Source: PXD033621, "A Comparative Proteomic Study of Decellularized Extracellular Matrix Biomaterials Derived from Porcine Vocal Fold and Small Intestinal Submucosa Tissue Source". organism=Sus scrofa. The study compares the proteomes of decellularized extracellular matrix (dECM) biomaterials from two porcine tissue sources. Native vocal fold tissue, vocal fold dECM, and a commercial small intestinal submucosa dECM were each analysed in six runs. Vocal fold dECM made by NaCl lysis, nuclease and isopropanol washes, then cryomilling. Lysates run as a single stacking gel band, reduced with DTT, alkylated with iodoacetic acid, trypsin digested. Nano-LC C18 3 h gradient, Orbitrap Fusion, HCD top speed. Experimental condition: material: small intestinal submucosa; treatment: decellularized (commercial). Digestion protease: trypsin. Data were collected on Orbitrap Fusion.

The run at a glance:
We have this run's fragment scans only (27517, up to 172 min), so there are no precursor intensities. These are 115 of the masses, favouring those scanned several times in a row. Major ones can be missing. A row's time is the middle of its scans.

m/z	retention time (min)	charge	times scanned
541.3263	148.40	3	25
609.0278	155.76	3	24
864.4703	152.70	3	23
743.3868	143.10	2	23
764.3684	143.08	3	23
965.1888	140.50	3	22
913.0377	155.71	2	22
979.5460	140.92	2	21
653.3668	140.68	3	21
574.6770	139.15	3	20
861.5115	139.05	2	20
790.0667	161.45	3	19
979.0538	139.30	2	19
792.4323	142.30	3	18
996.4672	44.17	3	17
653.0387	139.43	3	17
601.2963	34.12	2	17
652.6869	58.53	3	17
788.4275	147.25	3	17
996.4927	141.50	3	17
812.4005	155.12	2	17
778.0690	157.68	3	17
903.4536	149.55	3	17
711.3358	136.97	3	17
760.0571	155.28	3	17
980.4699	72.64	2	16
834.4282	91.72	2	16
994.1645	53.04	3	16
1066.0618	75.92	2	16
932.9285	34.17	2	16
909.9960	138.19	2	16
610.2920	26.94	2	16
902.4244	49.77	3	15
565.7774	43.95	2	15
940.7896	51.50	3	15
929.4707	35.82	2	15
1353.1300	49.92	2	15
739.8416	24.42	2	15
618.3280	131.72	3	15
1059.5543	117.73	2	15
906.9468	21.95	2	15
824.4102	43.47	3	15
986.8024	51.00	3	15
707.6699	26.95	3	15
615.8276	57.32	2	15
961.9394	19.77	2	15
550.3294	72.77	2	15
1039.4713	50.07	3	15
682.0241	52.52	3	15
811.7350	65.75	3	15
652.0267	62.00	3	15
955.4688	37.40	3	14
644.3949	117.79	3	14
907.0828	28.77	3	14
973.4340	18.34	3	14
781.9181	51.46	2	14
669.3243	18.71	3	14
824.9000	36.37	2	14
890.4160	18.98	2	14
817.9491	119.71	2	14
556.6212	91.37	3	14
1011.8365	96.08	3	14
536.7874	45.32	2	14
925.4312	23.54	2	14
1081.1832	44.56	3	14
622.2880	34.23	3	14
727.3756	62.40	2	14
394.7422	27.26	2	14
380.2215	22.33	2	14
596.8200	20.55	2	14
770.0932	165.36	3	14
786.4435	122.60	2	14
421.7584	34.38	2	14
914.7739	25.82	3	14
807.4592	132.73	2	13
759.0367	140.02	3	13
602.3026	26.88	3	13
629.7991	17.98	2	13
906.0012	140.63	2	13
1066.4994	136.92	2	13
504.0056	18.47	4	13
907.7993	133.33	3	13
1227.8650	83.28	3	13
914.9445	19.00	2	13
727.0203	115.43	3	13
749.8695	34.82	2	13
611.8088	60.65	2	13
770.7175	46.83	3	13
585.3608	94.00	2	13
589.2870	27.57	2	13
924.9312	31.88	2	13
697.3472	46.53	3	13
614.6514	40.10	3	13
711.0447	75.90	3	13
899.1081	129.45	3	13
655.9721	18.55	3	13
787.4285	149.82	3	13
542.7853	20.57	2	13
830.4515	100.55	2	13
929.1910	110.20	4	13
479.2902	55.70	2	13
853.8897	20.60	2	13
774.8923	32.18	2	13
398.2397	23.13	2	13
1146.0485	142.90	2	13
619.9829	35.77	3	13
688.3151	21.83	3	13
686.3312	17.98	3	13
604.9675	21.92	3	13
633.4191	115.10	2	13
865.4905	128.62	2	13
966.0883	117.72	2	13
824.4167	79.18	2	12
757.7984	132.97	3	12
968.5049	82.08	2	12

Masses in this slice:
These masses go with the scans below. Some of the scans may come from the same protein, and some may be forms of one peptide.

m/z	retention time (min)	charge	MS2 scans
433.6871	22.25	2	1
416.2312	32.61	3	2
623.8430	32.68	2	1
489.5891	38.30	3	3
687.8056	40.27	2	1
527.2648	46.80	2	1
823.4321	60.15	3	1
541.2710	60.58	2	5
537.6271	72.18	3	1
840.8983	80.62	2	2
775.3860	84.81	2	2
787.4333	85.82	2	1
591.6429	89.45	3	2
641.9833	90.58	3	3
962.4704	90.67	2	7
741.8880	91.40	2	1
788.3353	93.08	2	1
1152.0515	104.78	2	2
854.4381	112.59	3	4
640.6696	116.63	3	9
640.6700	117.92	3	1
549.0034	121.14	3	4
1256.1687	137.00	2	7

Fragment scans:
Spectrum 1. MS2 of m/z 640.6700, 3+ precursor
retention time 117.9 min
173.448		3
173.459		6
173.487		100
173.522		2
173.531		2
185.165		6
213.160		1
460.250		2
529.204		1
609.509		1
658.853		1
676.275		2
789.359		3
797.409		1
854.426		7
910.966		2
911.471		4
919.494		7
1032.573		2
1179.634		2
Peaks accounted for:
y8 919.494
y8^2 460.250
y9 +L 1032.573
y10 +F 1179.634
y11^2 +H 658.853
y14^2 +DFE 854.426
y15^2 +L 910.966
b2 +VL 213.160
a2 185.165
y15^2+i 911.471
Candidate sequences:
1. VLDFEHFLP[Oxidation]M[Oxidation]LQTVAK	outside chance
From: Myosin light polypeptide 6 (MYL6, P60662), if the peptide is right

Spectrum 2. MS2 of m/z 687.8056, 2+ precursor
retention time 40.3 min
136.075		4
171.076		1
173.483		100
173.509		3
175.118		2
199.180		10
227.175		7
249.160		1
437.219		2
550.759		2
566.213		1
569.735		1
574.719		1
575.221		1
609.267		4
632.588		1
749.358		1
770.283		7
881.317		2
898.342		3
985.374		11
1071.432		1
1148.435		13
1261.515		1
Peaks accounted for:
y1 +R 175.118
y3 +VM[Dioxidation] 437.219
y5 +GD 609.267
y6 +C[Carboxymethyl] 770.283
y7 +Q 898.342
y8 +S 985.374
y9 +Y 1148.435
y9^2 574.719
y10 +L 1261.515
b2 +IL 227.175
y7-NH3 881.317
y9-NH3^2 566.213
a2 199.180
imm. Y 136.075
y9^2+i 575.221
Candidate sequences:
1. ILYSQC[Carboxymethyl]GDVM[Dioxidation]R	probable
From: Myosin light polypeptide 6 (MYL6, P60662)

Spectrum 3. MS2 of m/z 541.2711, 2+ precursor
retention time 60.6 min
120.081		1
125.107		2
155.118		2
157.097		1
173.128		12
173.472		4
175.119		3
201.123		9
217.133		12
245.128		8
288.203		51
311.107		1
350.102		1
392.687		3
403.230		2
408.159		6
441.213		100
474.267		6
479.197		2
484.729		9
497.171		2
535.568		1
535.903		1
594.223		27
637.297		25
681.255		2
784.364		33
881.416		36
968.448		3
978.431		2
Peaks accounted for:
y1 +R 175.119
y2 +I 288.203
y3 +D 403.230
y4 +A 474.267
y5 +M[Dioxidation] 637.297
y6 +F 784.364
y6^2 392.687
y7 +P 881.416
y7^2 441.213
y8 +S 968.448
y8^2 484.729
b2 +LS 201.123
a2 173.128
int. PF-CO 217.133
int. PF 245.128
int. FM[Dioxidation] 311.107
int. M[Dioxidation]AD 350.102
int. PFM[Dioxidation] 408.159
int. PFM[Dioxidation]A 479.197
int. FM[Dioxidation]AD 497.171
int. PFM[Dioxidation]AD 594.223
imm. F 120.081
Candidate sequences:
1. LSPFM[Dioxidation]ADIR	probable
From: Filamin-A isoform 1 (A0A480K1P6)

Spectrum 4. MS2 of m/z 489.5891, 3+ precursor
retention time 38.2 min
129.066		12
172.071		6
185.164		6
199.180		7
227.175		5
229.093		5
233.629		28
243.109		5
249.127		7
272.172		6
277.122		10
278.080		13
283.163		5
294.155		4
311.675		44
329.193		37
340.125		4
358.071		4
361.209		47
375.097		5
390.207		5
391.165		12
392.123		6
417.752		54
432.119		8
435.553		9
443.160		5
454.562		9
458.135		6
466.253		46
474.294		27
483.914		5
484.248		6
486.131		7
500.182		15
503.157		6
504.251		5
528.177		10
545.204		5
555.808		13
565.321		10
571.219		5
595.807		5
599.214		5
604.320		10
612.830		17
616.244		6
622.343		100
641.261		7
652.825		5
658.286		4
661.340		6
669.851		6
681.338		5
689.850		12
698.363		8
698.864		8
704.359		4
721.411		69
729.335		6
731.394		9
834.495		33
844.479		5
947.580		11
Peaks accounted for:
y2 +PR 272.172
y3 +G 329.193
y4 +H 466.253
y4^2 233.629
y5 +V 565.321
y5^2 283.163
y6 +G 622.343
y6^2 311.675
y7 +V 721.411
y7^2 361.209
y8 +L 834.495
y8^2 417.752
y9 +L 947.580
y9^2 474.294
y10^2 +M[Dioxidation] 555.808
y11^2 +N 612.830
y12^2 +N 669.851
y13^2 +G 698.363
b2 +AG 129.066
b3 +N 243.109
y11-NH3^2 604.320
y12-NH3^2 661.340
y13-NH3^2 689.850
b4-NH3 340.125
b5-NH3 503.157
b6-NH3 616.244
p-NH3^3 483.914
int. GN 172.071
int. LL-CO 199.180
int. LL 227.175
int. NN 229.093
int. M[Dioxidation]L-CO 249.127
int. M[Dioxidation]L 277.122
int. NM[Dioxidation] 278.080
int. GVH 294.155
int. M[Dioxidation]LL 390.207
int. NM[Dioxidation]L 391.165
int. NNM[Dioxidation] 392.123
int. NM[Dioxidation]LL 504.251
p-NH3^3+i 484.248
y13^2+i 698.864
Candidate sequences:
1. AGNNM[Dioxidation]LLVGVHGPR	probable
From: Filamin-A isoform 1 (A0A480K1P6)

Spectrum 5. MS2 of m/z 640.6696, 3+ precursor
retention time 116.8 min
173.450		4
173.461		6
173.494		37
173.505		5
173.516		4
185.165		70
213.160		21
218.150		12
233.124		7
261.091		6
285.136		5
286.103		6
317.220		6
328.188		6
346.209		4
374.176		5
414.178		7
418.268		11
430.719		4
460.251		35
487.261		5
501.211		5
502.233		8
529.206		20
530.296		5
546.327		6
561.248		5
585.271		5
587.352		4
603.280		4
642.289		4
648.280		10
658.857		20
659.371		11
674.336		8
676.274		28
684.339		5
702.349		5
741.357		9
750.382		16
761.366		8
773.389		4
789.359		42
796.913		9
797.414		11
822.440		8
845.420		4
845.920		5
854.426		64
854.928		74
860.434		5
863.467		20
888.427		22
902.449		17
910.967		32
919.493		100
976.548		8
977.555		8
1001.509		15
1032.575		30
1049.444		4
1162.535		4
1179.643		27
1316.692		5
Peaks accounted for:
y2 +AK 218.150
y3 +V 317.220
y4 +T 418.268
y5 +Q 546.327
y7 +M[Dioxidation]L 822.440
y8 +P 919.493
y8^2 460.251
y9 +L 1032.575
y10 +F 1179.643
y11^2 +H 658.857
y13^2 +FE 796.913
y14^2 +D 854.426
y15^2 +L 910.967
b2 +VL 213.160
b3 +D 328.188
b6 +FEH 741.357
b7 +F 888.427
b8 +L 1001.509
y14-H2O^2 845.420
y14-NH3^2 845.920
a2 185.165
a7 860.434
int. PM[Dioxidation] 261.091
int. HF 285.136
int. LPM[Dioxidation] 374.176
int. FEH 414.178
int. LPM[Dioxidation]L 487.261
int. PM[Dioxidation]LQ 502.233
int. DFEH 529.206
int. FEHF 561.248
int. PM[Dioxidation]LQT 603.280
int. PM[Dioxidation]LQTV 702.349
y13^2+i 797.414
y14^2+i 854.928
Candidate sequences:
1. VLDFEHFLPM[Dioxidation]LQTVAK	probable
From: Myosin light polypeptide 6 (MYL6, P60662)

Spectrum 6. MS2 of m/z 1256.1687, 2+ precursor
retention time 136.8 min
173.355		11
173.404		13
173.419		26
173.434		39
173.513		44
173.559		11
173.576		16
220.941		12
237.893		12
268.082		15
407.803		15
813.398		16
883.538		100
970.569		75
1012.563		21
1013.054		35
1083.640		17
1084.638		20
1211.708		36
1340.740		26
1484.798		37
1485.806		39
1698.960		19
Peaks accounted for:
y9 883.538
y10 +S 970.569
y11 +L 1083.640
y13 +GA 1211.708
y14 +E 1340.740
y16 +GS 1484.798
y18 +TL 1698.960
y21^2 +PLD 1012.563
b8 813.398
y11+i 1084.638
y16+i 1485.806
Candidate sequences:
1. LTASDPLDTLGSEGALSPGGLASLLR	probable
From: C4a anaphylatoxin (A0A8D1JAI8)

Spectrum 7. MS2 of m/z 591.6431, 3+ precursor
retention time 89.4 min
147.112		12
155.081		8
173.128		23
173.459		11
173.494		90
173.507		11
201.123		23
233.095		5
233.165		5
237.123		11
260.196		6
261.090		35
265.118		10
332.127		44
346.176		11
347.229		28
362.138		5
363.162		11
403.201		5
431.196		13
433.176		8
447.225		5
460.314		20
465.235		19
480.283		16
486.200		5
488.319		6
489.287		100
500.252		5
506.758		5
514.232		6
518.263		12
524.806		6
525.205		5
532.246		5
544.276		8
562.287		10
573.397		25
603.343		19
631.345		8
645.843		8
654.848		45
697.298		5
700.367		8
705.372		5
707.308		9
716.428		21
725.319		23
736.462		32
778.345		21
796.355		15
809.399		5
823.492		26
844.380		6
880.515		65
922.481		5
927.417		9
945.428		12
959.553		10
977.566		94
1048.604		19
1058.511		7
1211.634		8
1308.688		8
Peaks accounted for:
y1 +K 147.112
y2 +I 260.196
y3 +S 347.229
y4 +I 460.314
y5 +L 573.397
y6 +Y 736.462
y7 +S 823.492
y8 +G 880.515
y9 +P 977.566
y9^2 489.287
y10 +A 1048.604
y10^2 524.806
y11 +M[Dioxidation] 1211.634
y12 +P 1308.688
y12^2 654.848
y13^2 +T 705.372
b2 +VT 201.123
b4 +YT 465.235
b5 +P 562.287
b6 +M[Dioxidation] 725.319
b7 +A 796.355
y9-H2O 959.553
y9-H2O^2 480.283
y12-H2O^2 645.843
b3-H2O 346.176
b4-H2O 447.225
b5-H2O 544.276
b6-H2O 707.308
b7-H2O 778.345
a2 173.128
int. PG 155.081
int. PM[Dioxidation]-CO 233.095
int. TY-CO 237.123
int. PM[Dioxidation] 261.090
int. TY 265.118
int. PM[Dioxidation]A 332.127
int. TPM[Dioxidation] 362.138
int. TPM[Dioxidation]A 433.176
int. PM[Dioxidation]APG 486.200
int. PGSYL 518.263
int. YTPM[Dioxidation] 525.205
int. PGSYLI 631.345
Candidate sequences:
1. VTYTPM[Dioxidation]APGSYLISIK	probable
From: Filamin-A isoform 1 (A0A480K1P6)

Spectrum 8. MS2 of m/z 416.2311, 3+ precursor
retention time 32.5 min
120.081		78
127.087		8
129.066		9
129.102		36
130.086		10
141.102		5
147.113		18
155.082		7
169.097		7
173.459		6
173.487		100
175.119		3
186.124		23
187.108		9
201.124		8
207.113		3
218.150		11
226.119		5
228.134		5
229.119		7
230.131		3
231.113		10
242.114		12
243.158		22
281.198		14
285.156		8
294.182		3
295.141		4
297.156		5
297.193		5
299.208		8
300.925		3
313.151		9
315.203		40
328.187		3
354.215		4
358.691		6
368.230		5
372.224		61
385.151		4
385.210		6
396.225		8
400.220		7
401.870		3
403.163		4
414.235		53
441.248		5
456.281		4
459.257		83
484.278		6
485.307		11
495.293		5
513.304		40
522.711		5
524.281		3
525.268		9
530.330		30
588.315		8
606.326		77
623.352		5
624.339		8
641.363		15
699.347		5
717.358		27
Peaks accounted for:
y1 +K 147.113
y2 +A 218.150
y3 +P 315.203
y4 +G 372.224
y5 +S 459.257
y5^2 230.131
y6 +F 606.326
b2 +GK 186.124
b3 +L 299.208
b4 +D 414.235
b5 +V 513.304
b6 +Q 641.363
y1-H2O 129.102
y1-NH3 130.086
y2-NH3 201.124
y3-H2O 297.193
y4-H2O 354.215
y5-H2O 441.248
y6-H2O 588.315
y7-NH3 717.358
y7-H2O^2 358.691
b2-NH3 169.097
b3-H2O 281.198
b3-H2O^2 141.102
b4-H2O 396.225
b5-H2O 495.293
b6-H2O 623.352
b6-NH3 624.339
a5 485.307
int. GP-CO 127.087
int. GP 155.082
int. GPA 226.119
int. VQ 228.134
int. LD 229.119
int. SGP 242.114
int. SGPA 313.151
int. LDV 328.187
int. KLDV 456.281
imm. F 120.081
Candidate sequences:
1. GKLDVQFSGPAK	secure
From: Filamin-A isoform 1 (A0A480K1P6)

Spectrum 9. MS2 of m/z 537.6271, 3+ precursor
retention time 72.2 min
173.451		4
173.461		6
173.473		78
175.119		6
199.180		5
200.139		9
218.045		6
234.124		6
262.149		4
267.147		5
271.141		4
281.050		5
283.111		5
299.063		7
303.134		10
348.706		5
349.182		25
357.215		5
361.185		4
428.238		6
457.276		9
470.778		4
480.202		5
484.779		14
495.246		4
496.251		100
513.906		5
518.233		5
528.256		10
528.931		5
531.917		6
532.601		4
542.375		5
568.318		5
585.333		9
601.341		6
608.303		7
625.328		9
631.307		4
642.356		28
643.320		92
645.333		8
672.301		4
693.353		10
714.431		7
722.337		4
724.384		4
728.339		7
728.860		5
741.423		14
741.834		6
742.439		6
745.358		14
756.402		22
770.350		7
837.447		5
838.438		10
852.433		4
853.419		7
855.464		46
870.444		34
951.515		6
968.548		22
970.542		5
Peaks accounted for:
y1 +R 175.119
y2 +S 262.149
y3 +S 349.182
y4 +F 496.251
y5 +F 643.320
y6 +L 756.402
y7 +N 870.444
b4 457.276
b5 +Q 585.333
b6 +G 642.356
b7 +V 741.423
b8 +N 855.464
b8^2 428.238
b9 +L 968.548
b9^2 484.779
y7-H2O 852.433
y7-NH3 853.419
b6-NH3 625.328
b8-NH3 838.438
b9-NH3 951.515
int. GVN 271.141
Candidate sequences:
1. KTNIQGVNLFFSSR	secure
From: C4a anaphylatoxin (A0A8D1JAI8)

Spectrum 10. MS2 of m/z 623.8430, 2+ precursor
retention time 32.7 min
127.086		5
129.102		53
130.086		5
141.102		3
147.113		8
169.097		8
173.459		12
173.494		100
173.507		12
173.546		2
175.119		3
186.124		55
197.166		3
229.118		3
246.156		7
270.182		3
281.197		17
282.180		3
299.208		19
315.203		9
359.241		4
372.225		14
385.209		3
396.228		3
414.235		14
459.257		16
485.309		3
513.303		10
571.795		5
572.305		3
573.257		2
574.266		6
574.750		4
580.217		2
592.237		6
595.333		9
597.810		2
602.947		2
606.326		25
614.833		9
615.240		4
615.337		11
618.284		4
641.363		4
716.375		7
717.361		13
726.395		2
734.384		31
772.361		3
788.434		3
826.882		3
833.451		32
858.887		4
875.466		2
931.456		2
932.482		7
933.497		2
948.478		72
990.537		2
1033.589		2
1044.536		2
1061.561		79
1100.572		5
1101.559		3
Same neutral mass as scan 8, at another charge and at about the same time. Recurring here: that scan's b4, b5, b6, y1, y3, y4, y5 and y6.
Peaks accounted for:
y1 +K 147.113
y3 +PA 315.203
y4 +G 372.225
y5 +S 459.257
y6 +F 606.326
y7 +Q 734.384
y8 +V 833.451
y9 +D 948.478
y10 +L 1061.561
y11^2 +K 595.333
b2 +GK 186.124
b3 +L 299.208
b4 +D 414.235
b5 +V 513.303
b6 +Q 641.363
b7 +F 788.434
b8 +S 875.466
b9 +G 932.482
b11 +PA 1100.572
y1-H2O 129.102
y1-NH3 130.086
y7-H2O 716.375
y7-NH3 717.361
y9-NH3 931.456
y10-NH3 1044.536
b2-NH3 169.097
b3-H2O 281.197
b3-NH3 282.180
b4-H2O 396.228
a5 485.309
p-H2O^2 614.833
int. LD 229.118
p-H2O^2+i 615.337
Candidate sequences:
1. GKLDVQFSGPAK	secure
From: Filamin-A isoform 1 (A0A480K1P6)

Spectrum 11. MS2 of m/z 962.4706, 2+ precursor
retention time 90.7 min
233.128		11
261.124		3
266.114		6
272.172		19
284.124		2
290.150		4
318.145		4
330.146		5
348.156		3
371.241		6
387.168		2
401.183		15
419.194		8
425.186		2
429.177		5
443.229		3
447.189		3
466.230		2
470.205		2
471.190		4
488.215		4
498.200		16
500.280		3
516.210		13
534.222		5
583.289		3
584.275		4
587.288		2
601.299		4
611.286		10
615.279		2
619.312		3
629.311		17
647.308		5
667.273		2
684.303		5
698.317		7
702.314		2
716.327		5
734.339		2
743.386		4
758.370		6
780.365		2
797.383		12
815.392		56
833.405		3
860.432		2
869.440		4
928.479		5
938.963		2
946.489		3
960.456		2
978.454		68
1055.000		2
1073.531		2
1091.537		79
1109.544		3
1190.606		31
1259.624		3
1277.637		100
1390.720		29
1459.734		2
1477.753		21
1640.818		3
Peaks accounted for:
y2 +PR 272.172
y3 +V 371.241
y4 +E 500.280
y6 +EE 758.370
y7 +G 815.392
y8 +Y 978.454
y9 +L 1091.537
y10 +V 1190.606
y11 +S 1277.637
y12 +I 1390.720
y13 +S 1477.753
y14 +Y 1640.818
y15^2 +P 869.440
b3 +EGP 284.124
b4 +Y 447.189
b5 +S 534.222
b6 +I 647.308
b7 +S 734.339
b8 +V 833.405
b9 +L 946.489
b10 +Y 1109.544
y7-H2O 797.383
y9-H2O 1073.531
y10-NH3^2 587.288
y11-H2O 1259.624
y13-H2O 1459.734
y15-H2O^2 860.432
b3-H2O 266.114
b4-H2O 429.177
b5-H2O 516.210
b7-H2O 716.327
b9-H2O 928.479
a4 419.194
a6 619.312
int. PY-CO 233.128
int. PY 261.124
int. GPY 318.145
int. PYS-H2O 330.146
int. PYS 348.156
Candidate sequences:
1. EGPYSISVLYGEEEVPR	secure
From: Filamin-A isoform 1 (A0A480K1P6)

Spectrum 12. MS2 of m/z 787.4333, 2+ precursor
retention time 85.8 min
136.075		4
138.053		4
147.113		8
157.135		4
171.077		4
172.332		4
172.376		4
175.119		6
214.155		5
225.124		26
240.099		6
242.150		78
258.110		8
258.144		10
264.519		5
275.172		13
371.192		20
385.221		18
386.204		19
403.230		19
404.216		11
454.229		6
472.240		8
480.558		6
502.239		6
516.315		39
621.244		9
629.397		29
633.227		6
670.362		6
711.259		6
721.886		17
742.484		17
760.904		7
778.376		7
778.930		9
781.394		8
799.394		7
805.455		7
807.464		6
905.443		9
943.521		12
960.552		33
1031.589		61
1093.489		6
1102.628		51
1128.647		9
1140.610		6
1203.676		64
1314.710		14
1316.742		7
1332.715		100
Peaks accounted for:
y1 +K 147.113
y2 +Q 275.172
y3 +Q 403.230
y4 +L 516.315
y5 +L 629.397
y6 +L 742.484
y7 +W[Dioxidation] 960.552
y8 +A 1031.589
y9 +A 1102.628
y10 +T 1203.676
y11 +E 1332.715
b2 +LQ 242.150
b3 +E 371.192
b4 +T 472.240
y2-NH3 258.144
y3-H2O 385.221
y3-NH3 386.204
y7-NH3 943.521
y11-H2O 1314.710
y12-H2O^2 721.886
b2-NH3 225.124
b4-H2O 454.229
a2 214.155
int. QE-H2O 240.099
int. QE 258.110
Candidate sequences:
1. LQETAAW[Dioxidation]LLLQQK	probable
From: C4a anaphylatoxin (A0A8D1JAI8)

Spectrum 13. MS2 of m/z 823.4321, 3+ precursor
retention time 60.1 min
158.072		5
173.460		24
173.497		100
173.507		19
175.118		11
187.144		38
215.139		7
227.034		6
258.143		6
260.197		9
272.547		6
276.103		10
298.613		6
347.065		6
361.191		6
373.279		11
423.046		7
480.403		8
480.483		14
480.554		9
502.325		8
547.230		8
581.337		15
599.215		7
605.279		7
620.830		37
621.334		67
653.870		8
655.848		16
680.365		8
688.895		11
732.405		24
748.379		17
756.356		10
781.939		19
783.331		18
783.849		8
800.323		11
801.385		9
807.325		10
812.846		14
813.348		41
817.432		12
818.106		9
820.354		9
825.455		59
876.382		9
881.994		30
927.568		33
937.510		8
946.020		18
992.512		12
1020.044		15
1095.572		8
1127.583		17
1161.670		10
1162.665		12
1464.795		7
Peaks accounted for:
y1 +R 175.118
y9 927.568
y11 +PH 1161.670
y11^2 581.337
y14^2 +AGS 688.895
y15^2 +S 732.405
y16^2 +V 781.939
y17^2 +S 825.455
y18^2 +L 881.994
y19^2 +Q 946.020
y22^2 +SEM[Oxidation] 1127.583
b2 +TI 215.139
y14-NH3^2 680.365
y19-NH3^2 937.510
b7-H2O 801.385
a2 187.144
p-H2O^3 817.432
int. VSA 258.143
y11+i 1162.665
Candidate sequences:
1. TISEM[Oxidation]QLSVSAGSPHPATGTIIVR	probable
From: C4a anaphylatoxin (A0A8D1JAI8)

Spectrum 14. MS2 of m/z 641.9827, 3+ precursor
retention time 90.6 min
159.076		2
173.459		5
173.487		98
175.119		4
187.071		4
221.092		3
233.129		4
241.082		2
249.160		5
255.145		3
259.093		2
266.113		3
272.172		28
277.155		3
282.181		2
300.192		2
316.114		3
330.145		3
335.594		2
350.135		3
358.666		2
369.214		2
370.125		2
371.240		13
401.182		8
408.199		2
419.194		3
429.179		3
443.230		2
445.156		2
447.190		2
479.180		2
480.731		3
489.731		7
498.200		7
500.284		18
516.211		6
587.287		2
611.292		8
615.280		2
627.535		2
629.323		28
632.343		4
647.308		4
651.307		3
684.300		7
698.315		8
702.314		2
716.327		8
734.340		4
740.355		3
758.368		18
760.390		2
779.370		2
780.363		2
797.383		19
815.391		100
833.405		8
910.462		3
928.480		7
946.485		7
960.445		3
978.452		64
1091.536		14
Same neutral mass as scan 11, at another charge and at about the same time. Shared peaks include that scan's b9, y2, y3, y4, y6, y7, y8 and y9.
Peaks accounted for:
y1 +R 175.119
y2 +P 272.172
y3 +V 371.240
y4 +E 500.284
y5 +E 629.323
y6 +E 758.368
y7 +G 815.391
y7^2 408.199
y8 +Y 978.452
y8^2 489.731
y9 +L 1091.536
b2 +EG 187.071
b4 +PY 447.190
b6 +SI 647.308
b7 +S 734.340
b8 +V 833.405
b9 +L 946.485
y2-NH3 255.145
y6-H2O 740.355
y7-H2O 797.383
y8-H2O 960.445
b3-H2O 266.113
b4-H2O 429.179
b5-H2O 516.211
b7-H2O 716.327
b9-H2O 928.480
a2 159.076
a4 419.194
int. YG 221.092
int. EE-H2O 241.082
int. LY-CO 249.160
int. EE 259.093
int. LY 277.155
int. ISV-H2O 282.181
int. ISV 300.192
int. GEE 316.114
int. YGE 350.135
int. GEEE 445.156
int. YGEE 479.180
Candidate sequences:
1. EGPYSISVLYGEEEVPR	secure
From: Filamin-A isoform 1 (A0A480K1P6)

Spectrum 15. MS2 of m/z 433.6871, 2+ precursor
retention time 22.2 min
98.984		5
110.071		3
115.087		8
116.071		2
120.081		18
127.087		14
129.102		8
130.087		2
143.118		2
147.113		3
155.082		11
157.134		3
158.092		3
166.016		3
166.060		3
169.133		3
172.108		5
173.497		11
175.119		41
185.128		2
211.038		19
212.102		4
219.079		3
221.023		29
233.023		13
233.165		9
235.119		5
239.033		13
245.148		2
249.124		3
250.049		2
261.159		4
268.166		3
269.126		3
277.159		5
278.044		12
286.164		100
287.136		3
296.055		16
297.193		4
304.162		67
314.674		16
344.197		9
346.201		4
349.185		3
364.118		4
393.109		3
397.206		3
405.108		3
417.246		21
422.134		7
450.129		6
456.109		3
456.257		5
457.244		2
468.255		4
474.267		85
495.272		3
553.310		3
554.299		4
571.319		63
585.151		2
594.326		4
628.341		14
Peaks accounted for:
y1 +R 175.119
y2 +E 304.162
y3 +L 417.246
y4 +G 474.267
y5 +P 571.319
y5^2 286.164
y6 +G 628.341
y6^2 314.674
b2 +C[Trioxidation]S 239.033
b3 +G 296.055
b4 +P 393.109
b5 +G 450.129
y1-NH3 158.092
y2-NH3 287.136
y4-H2O 456.257
y4-NH3 457.244
y5-H2O 553.310
y5-NH3 554.299
y5-H2O^2 277.159
y7-H2O^2 349.185
b2-H2O 221.023
b3-H2O 278.044
a2 211.038
a5 422.134
int. GP-CO 127.087
int. GP 155.082
int. GPG 212.102
int. PGL 268.166
int. PGLE 397.206
Candidate sequences:
1. C[Trioxidation]SGPGLER	probable
From: Filamin-A isoform 1 (A0A480K1P6)

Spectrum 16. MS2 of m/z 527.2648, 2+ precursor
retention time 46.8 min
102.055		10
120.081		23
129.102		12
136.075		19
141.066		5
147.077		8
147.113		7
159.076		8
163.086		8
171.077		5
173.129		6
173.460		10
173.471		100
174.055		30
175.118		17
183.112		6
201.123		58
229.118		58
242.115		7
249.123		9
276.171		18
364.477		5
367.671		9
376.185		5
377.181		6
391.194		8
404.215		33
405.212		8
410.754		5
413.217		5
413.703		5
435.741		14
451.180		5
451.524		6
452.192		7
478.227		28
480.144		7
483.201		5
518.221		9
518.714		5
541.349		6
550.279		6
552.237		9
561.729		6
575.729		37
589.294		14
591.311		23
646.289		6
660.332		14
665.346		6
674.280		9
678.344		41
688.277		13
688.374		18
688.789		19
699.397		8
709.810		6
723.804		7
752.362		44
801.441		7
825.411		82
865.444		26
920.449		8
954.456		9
Peaks accounted for:
y1 +R 175.118
y3 +SE 391.194
y4 +S 478.227
y5 +L 591.311
y6 +S 678.344
y7 +F 825.411
y8 +E 954.456
b2 +VE 229.118
b3 +F 376.185
y6-H2O 660.332
a2 201.123
imm. E 102.055
imm. F 120.081
Candidate sequences:
1. VEFSLSSER	secure
From: C4a anaphylatoxin (A0A8D1JAI8)

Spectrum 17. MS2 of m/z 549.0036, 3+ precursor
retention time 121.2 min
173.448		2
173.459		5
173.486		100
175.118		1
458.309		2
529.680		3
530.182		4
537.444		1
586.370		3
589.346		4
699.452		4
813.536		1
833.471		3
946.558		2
Peaks accounted for:
y1 +R 175.118
y4 +ALV 458.309
y5 +Q 586.370
y6 +L 699.452
b6 589.346
b8 +PF 833.471
b9 +L 946.558
Candidate sequences:
1. HLIPGAPFLLQALVR	probable
From: C4a anaphylatoxin (A0A8D1JAI8)

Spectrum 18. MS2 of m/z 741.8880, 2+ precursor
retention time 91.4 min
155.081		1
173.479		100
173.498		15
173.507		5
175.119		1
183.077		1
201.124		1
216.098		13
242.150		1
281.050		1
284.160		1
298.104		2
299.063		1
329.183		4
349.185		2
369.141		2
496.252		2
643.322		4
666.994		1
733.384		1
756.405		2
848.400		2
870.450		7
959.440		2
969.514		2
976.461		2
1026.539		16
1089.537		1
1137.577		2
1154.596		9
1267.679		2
Relative to scan 9, the neutral mass is about 128.10 Da lighter. Shared peaks include scan 9's y1, y3, y4, y5, y6 and y7. Shifted by that mass: scan 9's b4 to 329.183 (b3 here).
Peaks accounted for:
y1 +R 175.119
y3 +SS 349.185
y4 +F 496.252
y5 +F 643.322
y6 +L 756.405
y7 +N 870.450
y8 +V 969.514
y9 +G 1026.539
y10 +Q 1154.596
y11 +I 1267.679
b2 +TN 216.098
b3 +I 329.183
y10-NH3 1137.577
p-NH3^2 733.384
Candidate sequences:
1. TNIQGVNLFFSSR	secure
From: C4a anaphylatoxin (A0A8D1JAI8)

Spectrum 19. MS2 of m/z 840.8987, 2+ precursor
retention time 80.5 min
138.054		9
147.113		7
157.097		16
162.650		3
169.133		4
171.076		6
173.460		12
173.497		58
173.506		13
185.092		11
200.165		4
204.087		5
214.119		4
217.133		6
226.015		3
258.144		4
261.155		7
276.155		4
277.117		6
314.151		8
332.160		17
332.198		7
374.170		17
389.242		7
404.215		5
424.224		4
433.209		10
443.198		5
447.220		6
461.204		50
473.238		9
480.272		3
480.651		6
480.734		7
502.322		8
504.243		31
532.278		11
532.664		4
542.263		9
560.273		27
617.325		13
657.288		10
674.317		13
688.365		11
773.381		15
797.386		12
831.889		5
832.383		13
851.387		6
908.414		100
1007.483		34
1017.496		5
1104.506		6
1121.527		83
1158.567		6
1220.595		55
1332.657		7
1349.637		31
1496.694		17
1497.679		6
Peaks accounted for:
y1 +K 147.113
y10 1121.527
y11 +V 1220.595
y12 +E 1349.637
y13 +F 1496.694
y14^2 +P 797.386
b2 +SP 185.092
b3 +F 332.160
b4 +E 461.204
b5 +V 560.273
b6 +K 688.365
y2-NH3 258.144
y10-NH3 1104.506
b3-H2O 314.151
b4-H2O 443.198
b5-H2O 542.263
a2 157.097
a4 433.209
a5 532.278
p-H2O^2 831.889
p-NH3^2 832.383
int. FE 277.117
int. PFE 374.170
int. PFEV 473.238
Candidate sequences:
1. SPFEVKVGTEC[Carboxymethyl]GNQK	secure
From: Filamin-A isoform 1 (A0A480K1P6)

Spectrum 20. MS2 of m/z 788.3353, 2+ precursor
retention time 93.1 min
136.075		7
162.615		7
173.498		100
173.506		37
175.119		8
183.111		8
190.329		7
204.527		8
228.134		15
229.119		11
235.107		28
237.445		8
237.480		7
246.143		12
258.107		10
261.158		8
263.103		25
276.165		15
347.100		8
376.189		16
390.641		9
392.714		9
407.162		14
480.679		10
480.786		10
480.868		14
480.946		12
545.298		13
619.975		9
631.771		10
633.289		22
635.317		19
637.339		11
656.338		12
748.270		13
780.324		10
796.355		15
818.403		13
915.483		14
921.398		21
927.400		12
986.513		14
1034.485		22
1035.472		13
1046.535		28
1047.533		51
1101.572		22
Peaks accounted for:
y2 +QV 246.143
y3 +C[Carboxymethyl] 407.162
y7 780.324
b2 +DF 263.103
b3 +I 376.189
b5 +QE 633.289
b6 +Y 796.355
y2-H2O 228.134
y2-NH3 229.119
a2 235.107
imm. Y 136.075
Candidate sequences:
1. DFIQEYSTQGC[Carboxymethyl]QV	secure
From: C4a anaphylatoxin (A0A8D1JAI8)

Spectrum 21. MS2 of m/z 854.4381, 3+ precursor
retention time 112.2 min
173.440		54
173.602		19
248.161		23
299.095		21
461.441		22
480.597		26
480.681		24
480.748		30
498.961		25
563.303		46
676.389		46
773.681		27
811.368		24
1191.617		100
Peaks accounted for:
y2 +TK 248.161
y5 +TVD 563.303
y6 +I 676.389
y11 1191.617
Candidate sequences:
1. C[Carboxymethyl]TVTGAGIGPTIQIGEETVITVDTK	uncertain
From: Filamin-A isoform 1 (A0A480K1P6), if the peptide is right

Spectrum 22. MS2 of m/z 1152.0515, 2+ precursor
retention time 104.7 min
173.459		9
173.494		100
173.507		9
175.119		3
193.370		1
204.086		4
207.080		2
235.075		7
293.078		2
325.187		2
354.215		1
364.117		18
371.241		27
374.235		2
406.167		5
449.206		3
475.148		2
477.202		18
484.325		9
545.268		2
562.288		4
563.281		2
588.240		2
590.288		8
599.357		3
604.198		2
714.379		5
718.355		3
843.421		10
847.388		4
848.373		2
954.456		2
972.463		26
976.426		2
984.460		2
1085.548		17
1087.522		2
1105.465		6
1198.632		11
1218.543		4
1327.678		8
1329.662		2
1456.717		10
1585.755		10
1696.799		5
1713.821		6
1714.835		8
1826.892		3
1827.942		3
Peaks accounted for:
y1 +R 175.119
y3 +PV 371.241
y4 +I 484.325
y5 +D 599.357
y6 +D 714.379
y7 +E 843.421
y8 +E 972.463
y9 +I 1085.548
y10 +L 1198.632
y11 +E 1327.678
y12 +E 1456.717
y13 +E 1585.755
y14 +Q 1713.821
y15 +L 1826.892
b2 +AM[Dioxidation] 235.075
b3 +E 364.117
b4 +L 477.202
b5 +L 590.288
b7 +QE 847.388
b8 +E 976.426
b9 +E 1105.465
y3-NH3 354.215
y8-H2O 954.456
y14-NH3 1696.799
a2 207.080
a4 449.206
a5 562.288
int. M[Dioxidation]E 293.078
int. M[Dioxidation]EL 406.167
y14+i 1714.835
Candidate sequences:
1. AM[Dioxidation]ELLQEEELIEEDDIPVR	probable
From: C4a anaphylatoxin (A0A8D1JAI8)

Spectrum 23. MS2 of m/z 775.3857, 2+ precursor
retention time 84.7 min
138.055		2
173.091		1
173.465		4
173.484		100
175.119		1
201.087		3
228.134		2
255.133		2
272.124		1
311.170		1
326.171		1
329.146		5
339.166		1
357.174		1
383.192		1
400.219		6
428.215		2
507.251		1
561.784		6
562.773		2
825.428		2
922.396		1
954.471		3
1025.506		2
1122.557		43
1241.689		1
Peaks accounted for:
y1 +R 175.119
y6 825.428
y7 +E 954.471
y8 +A 1025.506
y9 +P 1122.557
y9^2 561.784
b2 +AE 201.087
b3 +A 272.124
b4 +G 329.146
b5 +V 428.215
b6-H2O 507.251
a2 173.091
a5 400.219
int. AGV 228.134
int. EAGV 357.174
Candidate sequences:
1. AEAGVPAEFSIW[Oxidation]TR	favoured
From: Filamin-A isoform 1 (A0A480K1P6), if the peptide is right

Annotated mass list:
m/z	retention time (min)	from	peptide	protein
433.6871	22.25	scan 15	C[Trioxidation]SGPGLER	Filamin-A isoform 1 (A0A480K1P6)
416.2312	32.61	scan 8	GKLDVQFSGPAK	Filamin-A isoform 1 (A0A480K1P6)
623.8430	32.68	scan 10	GKLDVQFSGPAK	Filamin-A isoform 1 (A0A480K1P6)
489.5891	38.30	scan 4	AGNNM[Dioxidation]LLVGVHGPR	Filamin-A isoform 1 (A0A480K1P6)
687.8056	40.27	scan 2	ILYSQC[Carboxymethyl]GDVM[Dioxidation]R	MYL6
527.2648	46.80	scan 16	VEFSLSSER	C4a anaphylatoxin (A0A8D1JAI8)
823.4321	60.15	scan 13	TISEM[Oxidation]QLSVSAGSPHPATGTIIVR	C4a anaphylatoxin (A0A8D1JAI8)
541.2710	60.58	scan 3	LSPFM[Dioxidation]ADIR	Filamin-A isoform 1 (A0A480K1P6)
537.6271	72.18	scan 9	KTNIQGVNLFFSSR	C4a anaphylatoxin (A0A8D1JAI8)
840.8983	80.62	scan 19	SPFEVKVGTEC[Carboxymethyl]GNQK	Filamin-A isoform 1 (A0A480K1P6)
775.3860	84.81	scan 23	AEAGVPAEFSIW[Oxidation]TR (uncertain)	Filamin-A isoform 1 (A0A480K1P6), if the peptide is right
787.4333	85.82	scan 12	LQETAAW[Dioxidation]LLLQQK	C4a anaphylatoxin (A0A8D1JAI8)
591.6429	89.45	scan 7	VTYTPM[Dioxidation]APGSYLISIK	Filamin-A isoform 1 (A0A480K1P6)
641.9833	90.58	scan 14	EGPYSISVLYGEEEVPR	Filamin-A isoform 1 (A0A480K1P6)
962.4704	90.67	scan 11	EGPYSISVLYGEEEVPR	Filamin-A isoform 1 (A0A480K1P6)
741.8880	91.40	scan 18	TNIQGVNLFFSSR	C4a anaphylatoxin (A0A8D1JAI8)
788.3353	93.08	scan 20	DFIQEYSTQGC[Carboxymethyl]QV	C4a anaphylatoxin (A0A8D1JAI8)
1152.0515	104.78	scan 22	AM[Dioxidation]ELLQEEELIEEDDIPVR	C4a anaphylatoxin (A0A8D1JAI8)
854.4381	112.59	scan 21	C[Carboxymethyl]TVTGAGIGPTIQIGEETVITVDTK (uncertain)	Filamin-A isoform 1 (A0A480K1P6), if the peptide is right
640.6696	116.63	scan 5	VLDFEHFLPM[Dioxidation]LQTVAK	MYL6
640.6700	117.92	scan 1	VLDFEHFLP[Oxidation]M[Oxidation]LQTVAK (only a guess)	MYL6, if the peptide is right
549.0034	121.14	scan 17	HLIPGAPFLLQALVR	C4a anaphylatoxin (A0A8D1JAI8)
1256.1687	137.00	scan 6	LTASDPLDTLGSEGALSPGGLASLLR	C4a anaphylatoxin (A0A8D1JAI8)

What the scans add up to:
- Scans 2 and 5: 2 peptides of Myosin light polypeptide 6 (MYL6, P60662). These scans cover residues 27-37 and 64-79 of its 151 residues. Scan 1 may belong here too.
- Scans 3, 4, 7, 8, 10, 11, 14, 15 and 19: 7 peptides of Filamin-A isoform 1 (A0A480K1P6). These scans cover residues 564-578, 656-664, 905-916, 1165-1172, 1516-1532, 2477-2492 and 2577-2590 of its 2639 residues. Scans 21 and 23 may belong here too.
- Scans 6, 9, 12, 13, 16, 17, 18, 20 and 22: 9 peptides of C4a anaphylatoxin (A0A8D1JAI8). These scans cover residues 72-80, 124-137, 377-391, 439-462, 755-773, 978-1003, 1098-1110 and 1779-1791 of its 1791 residues.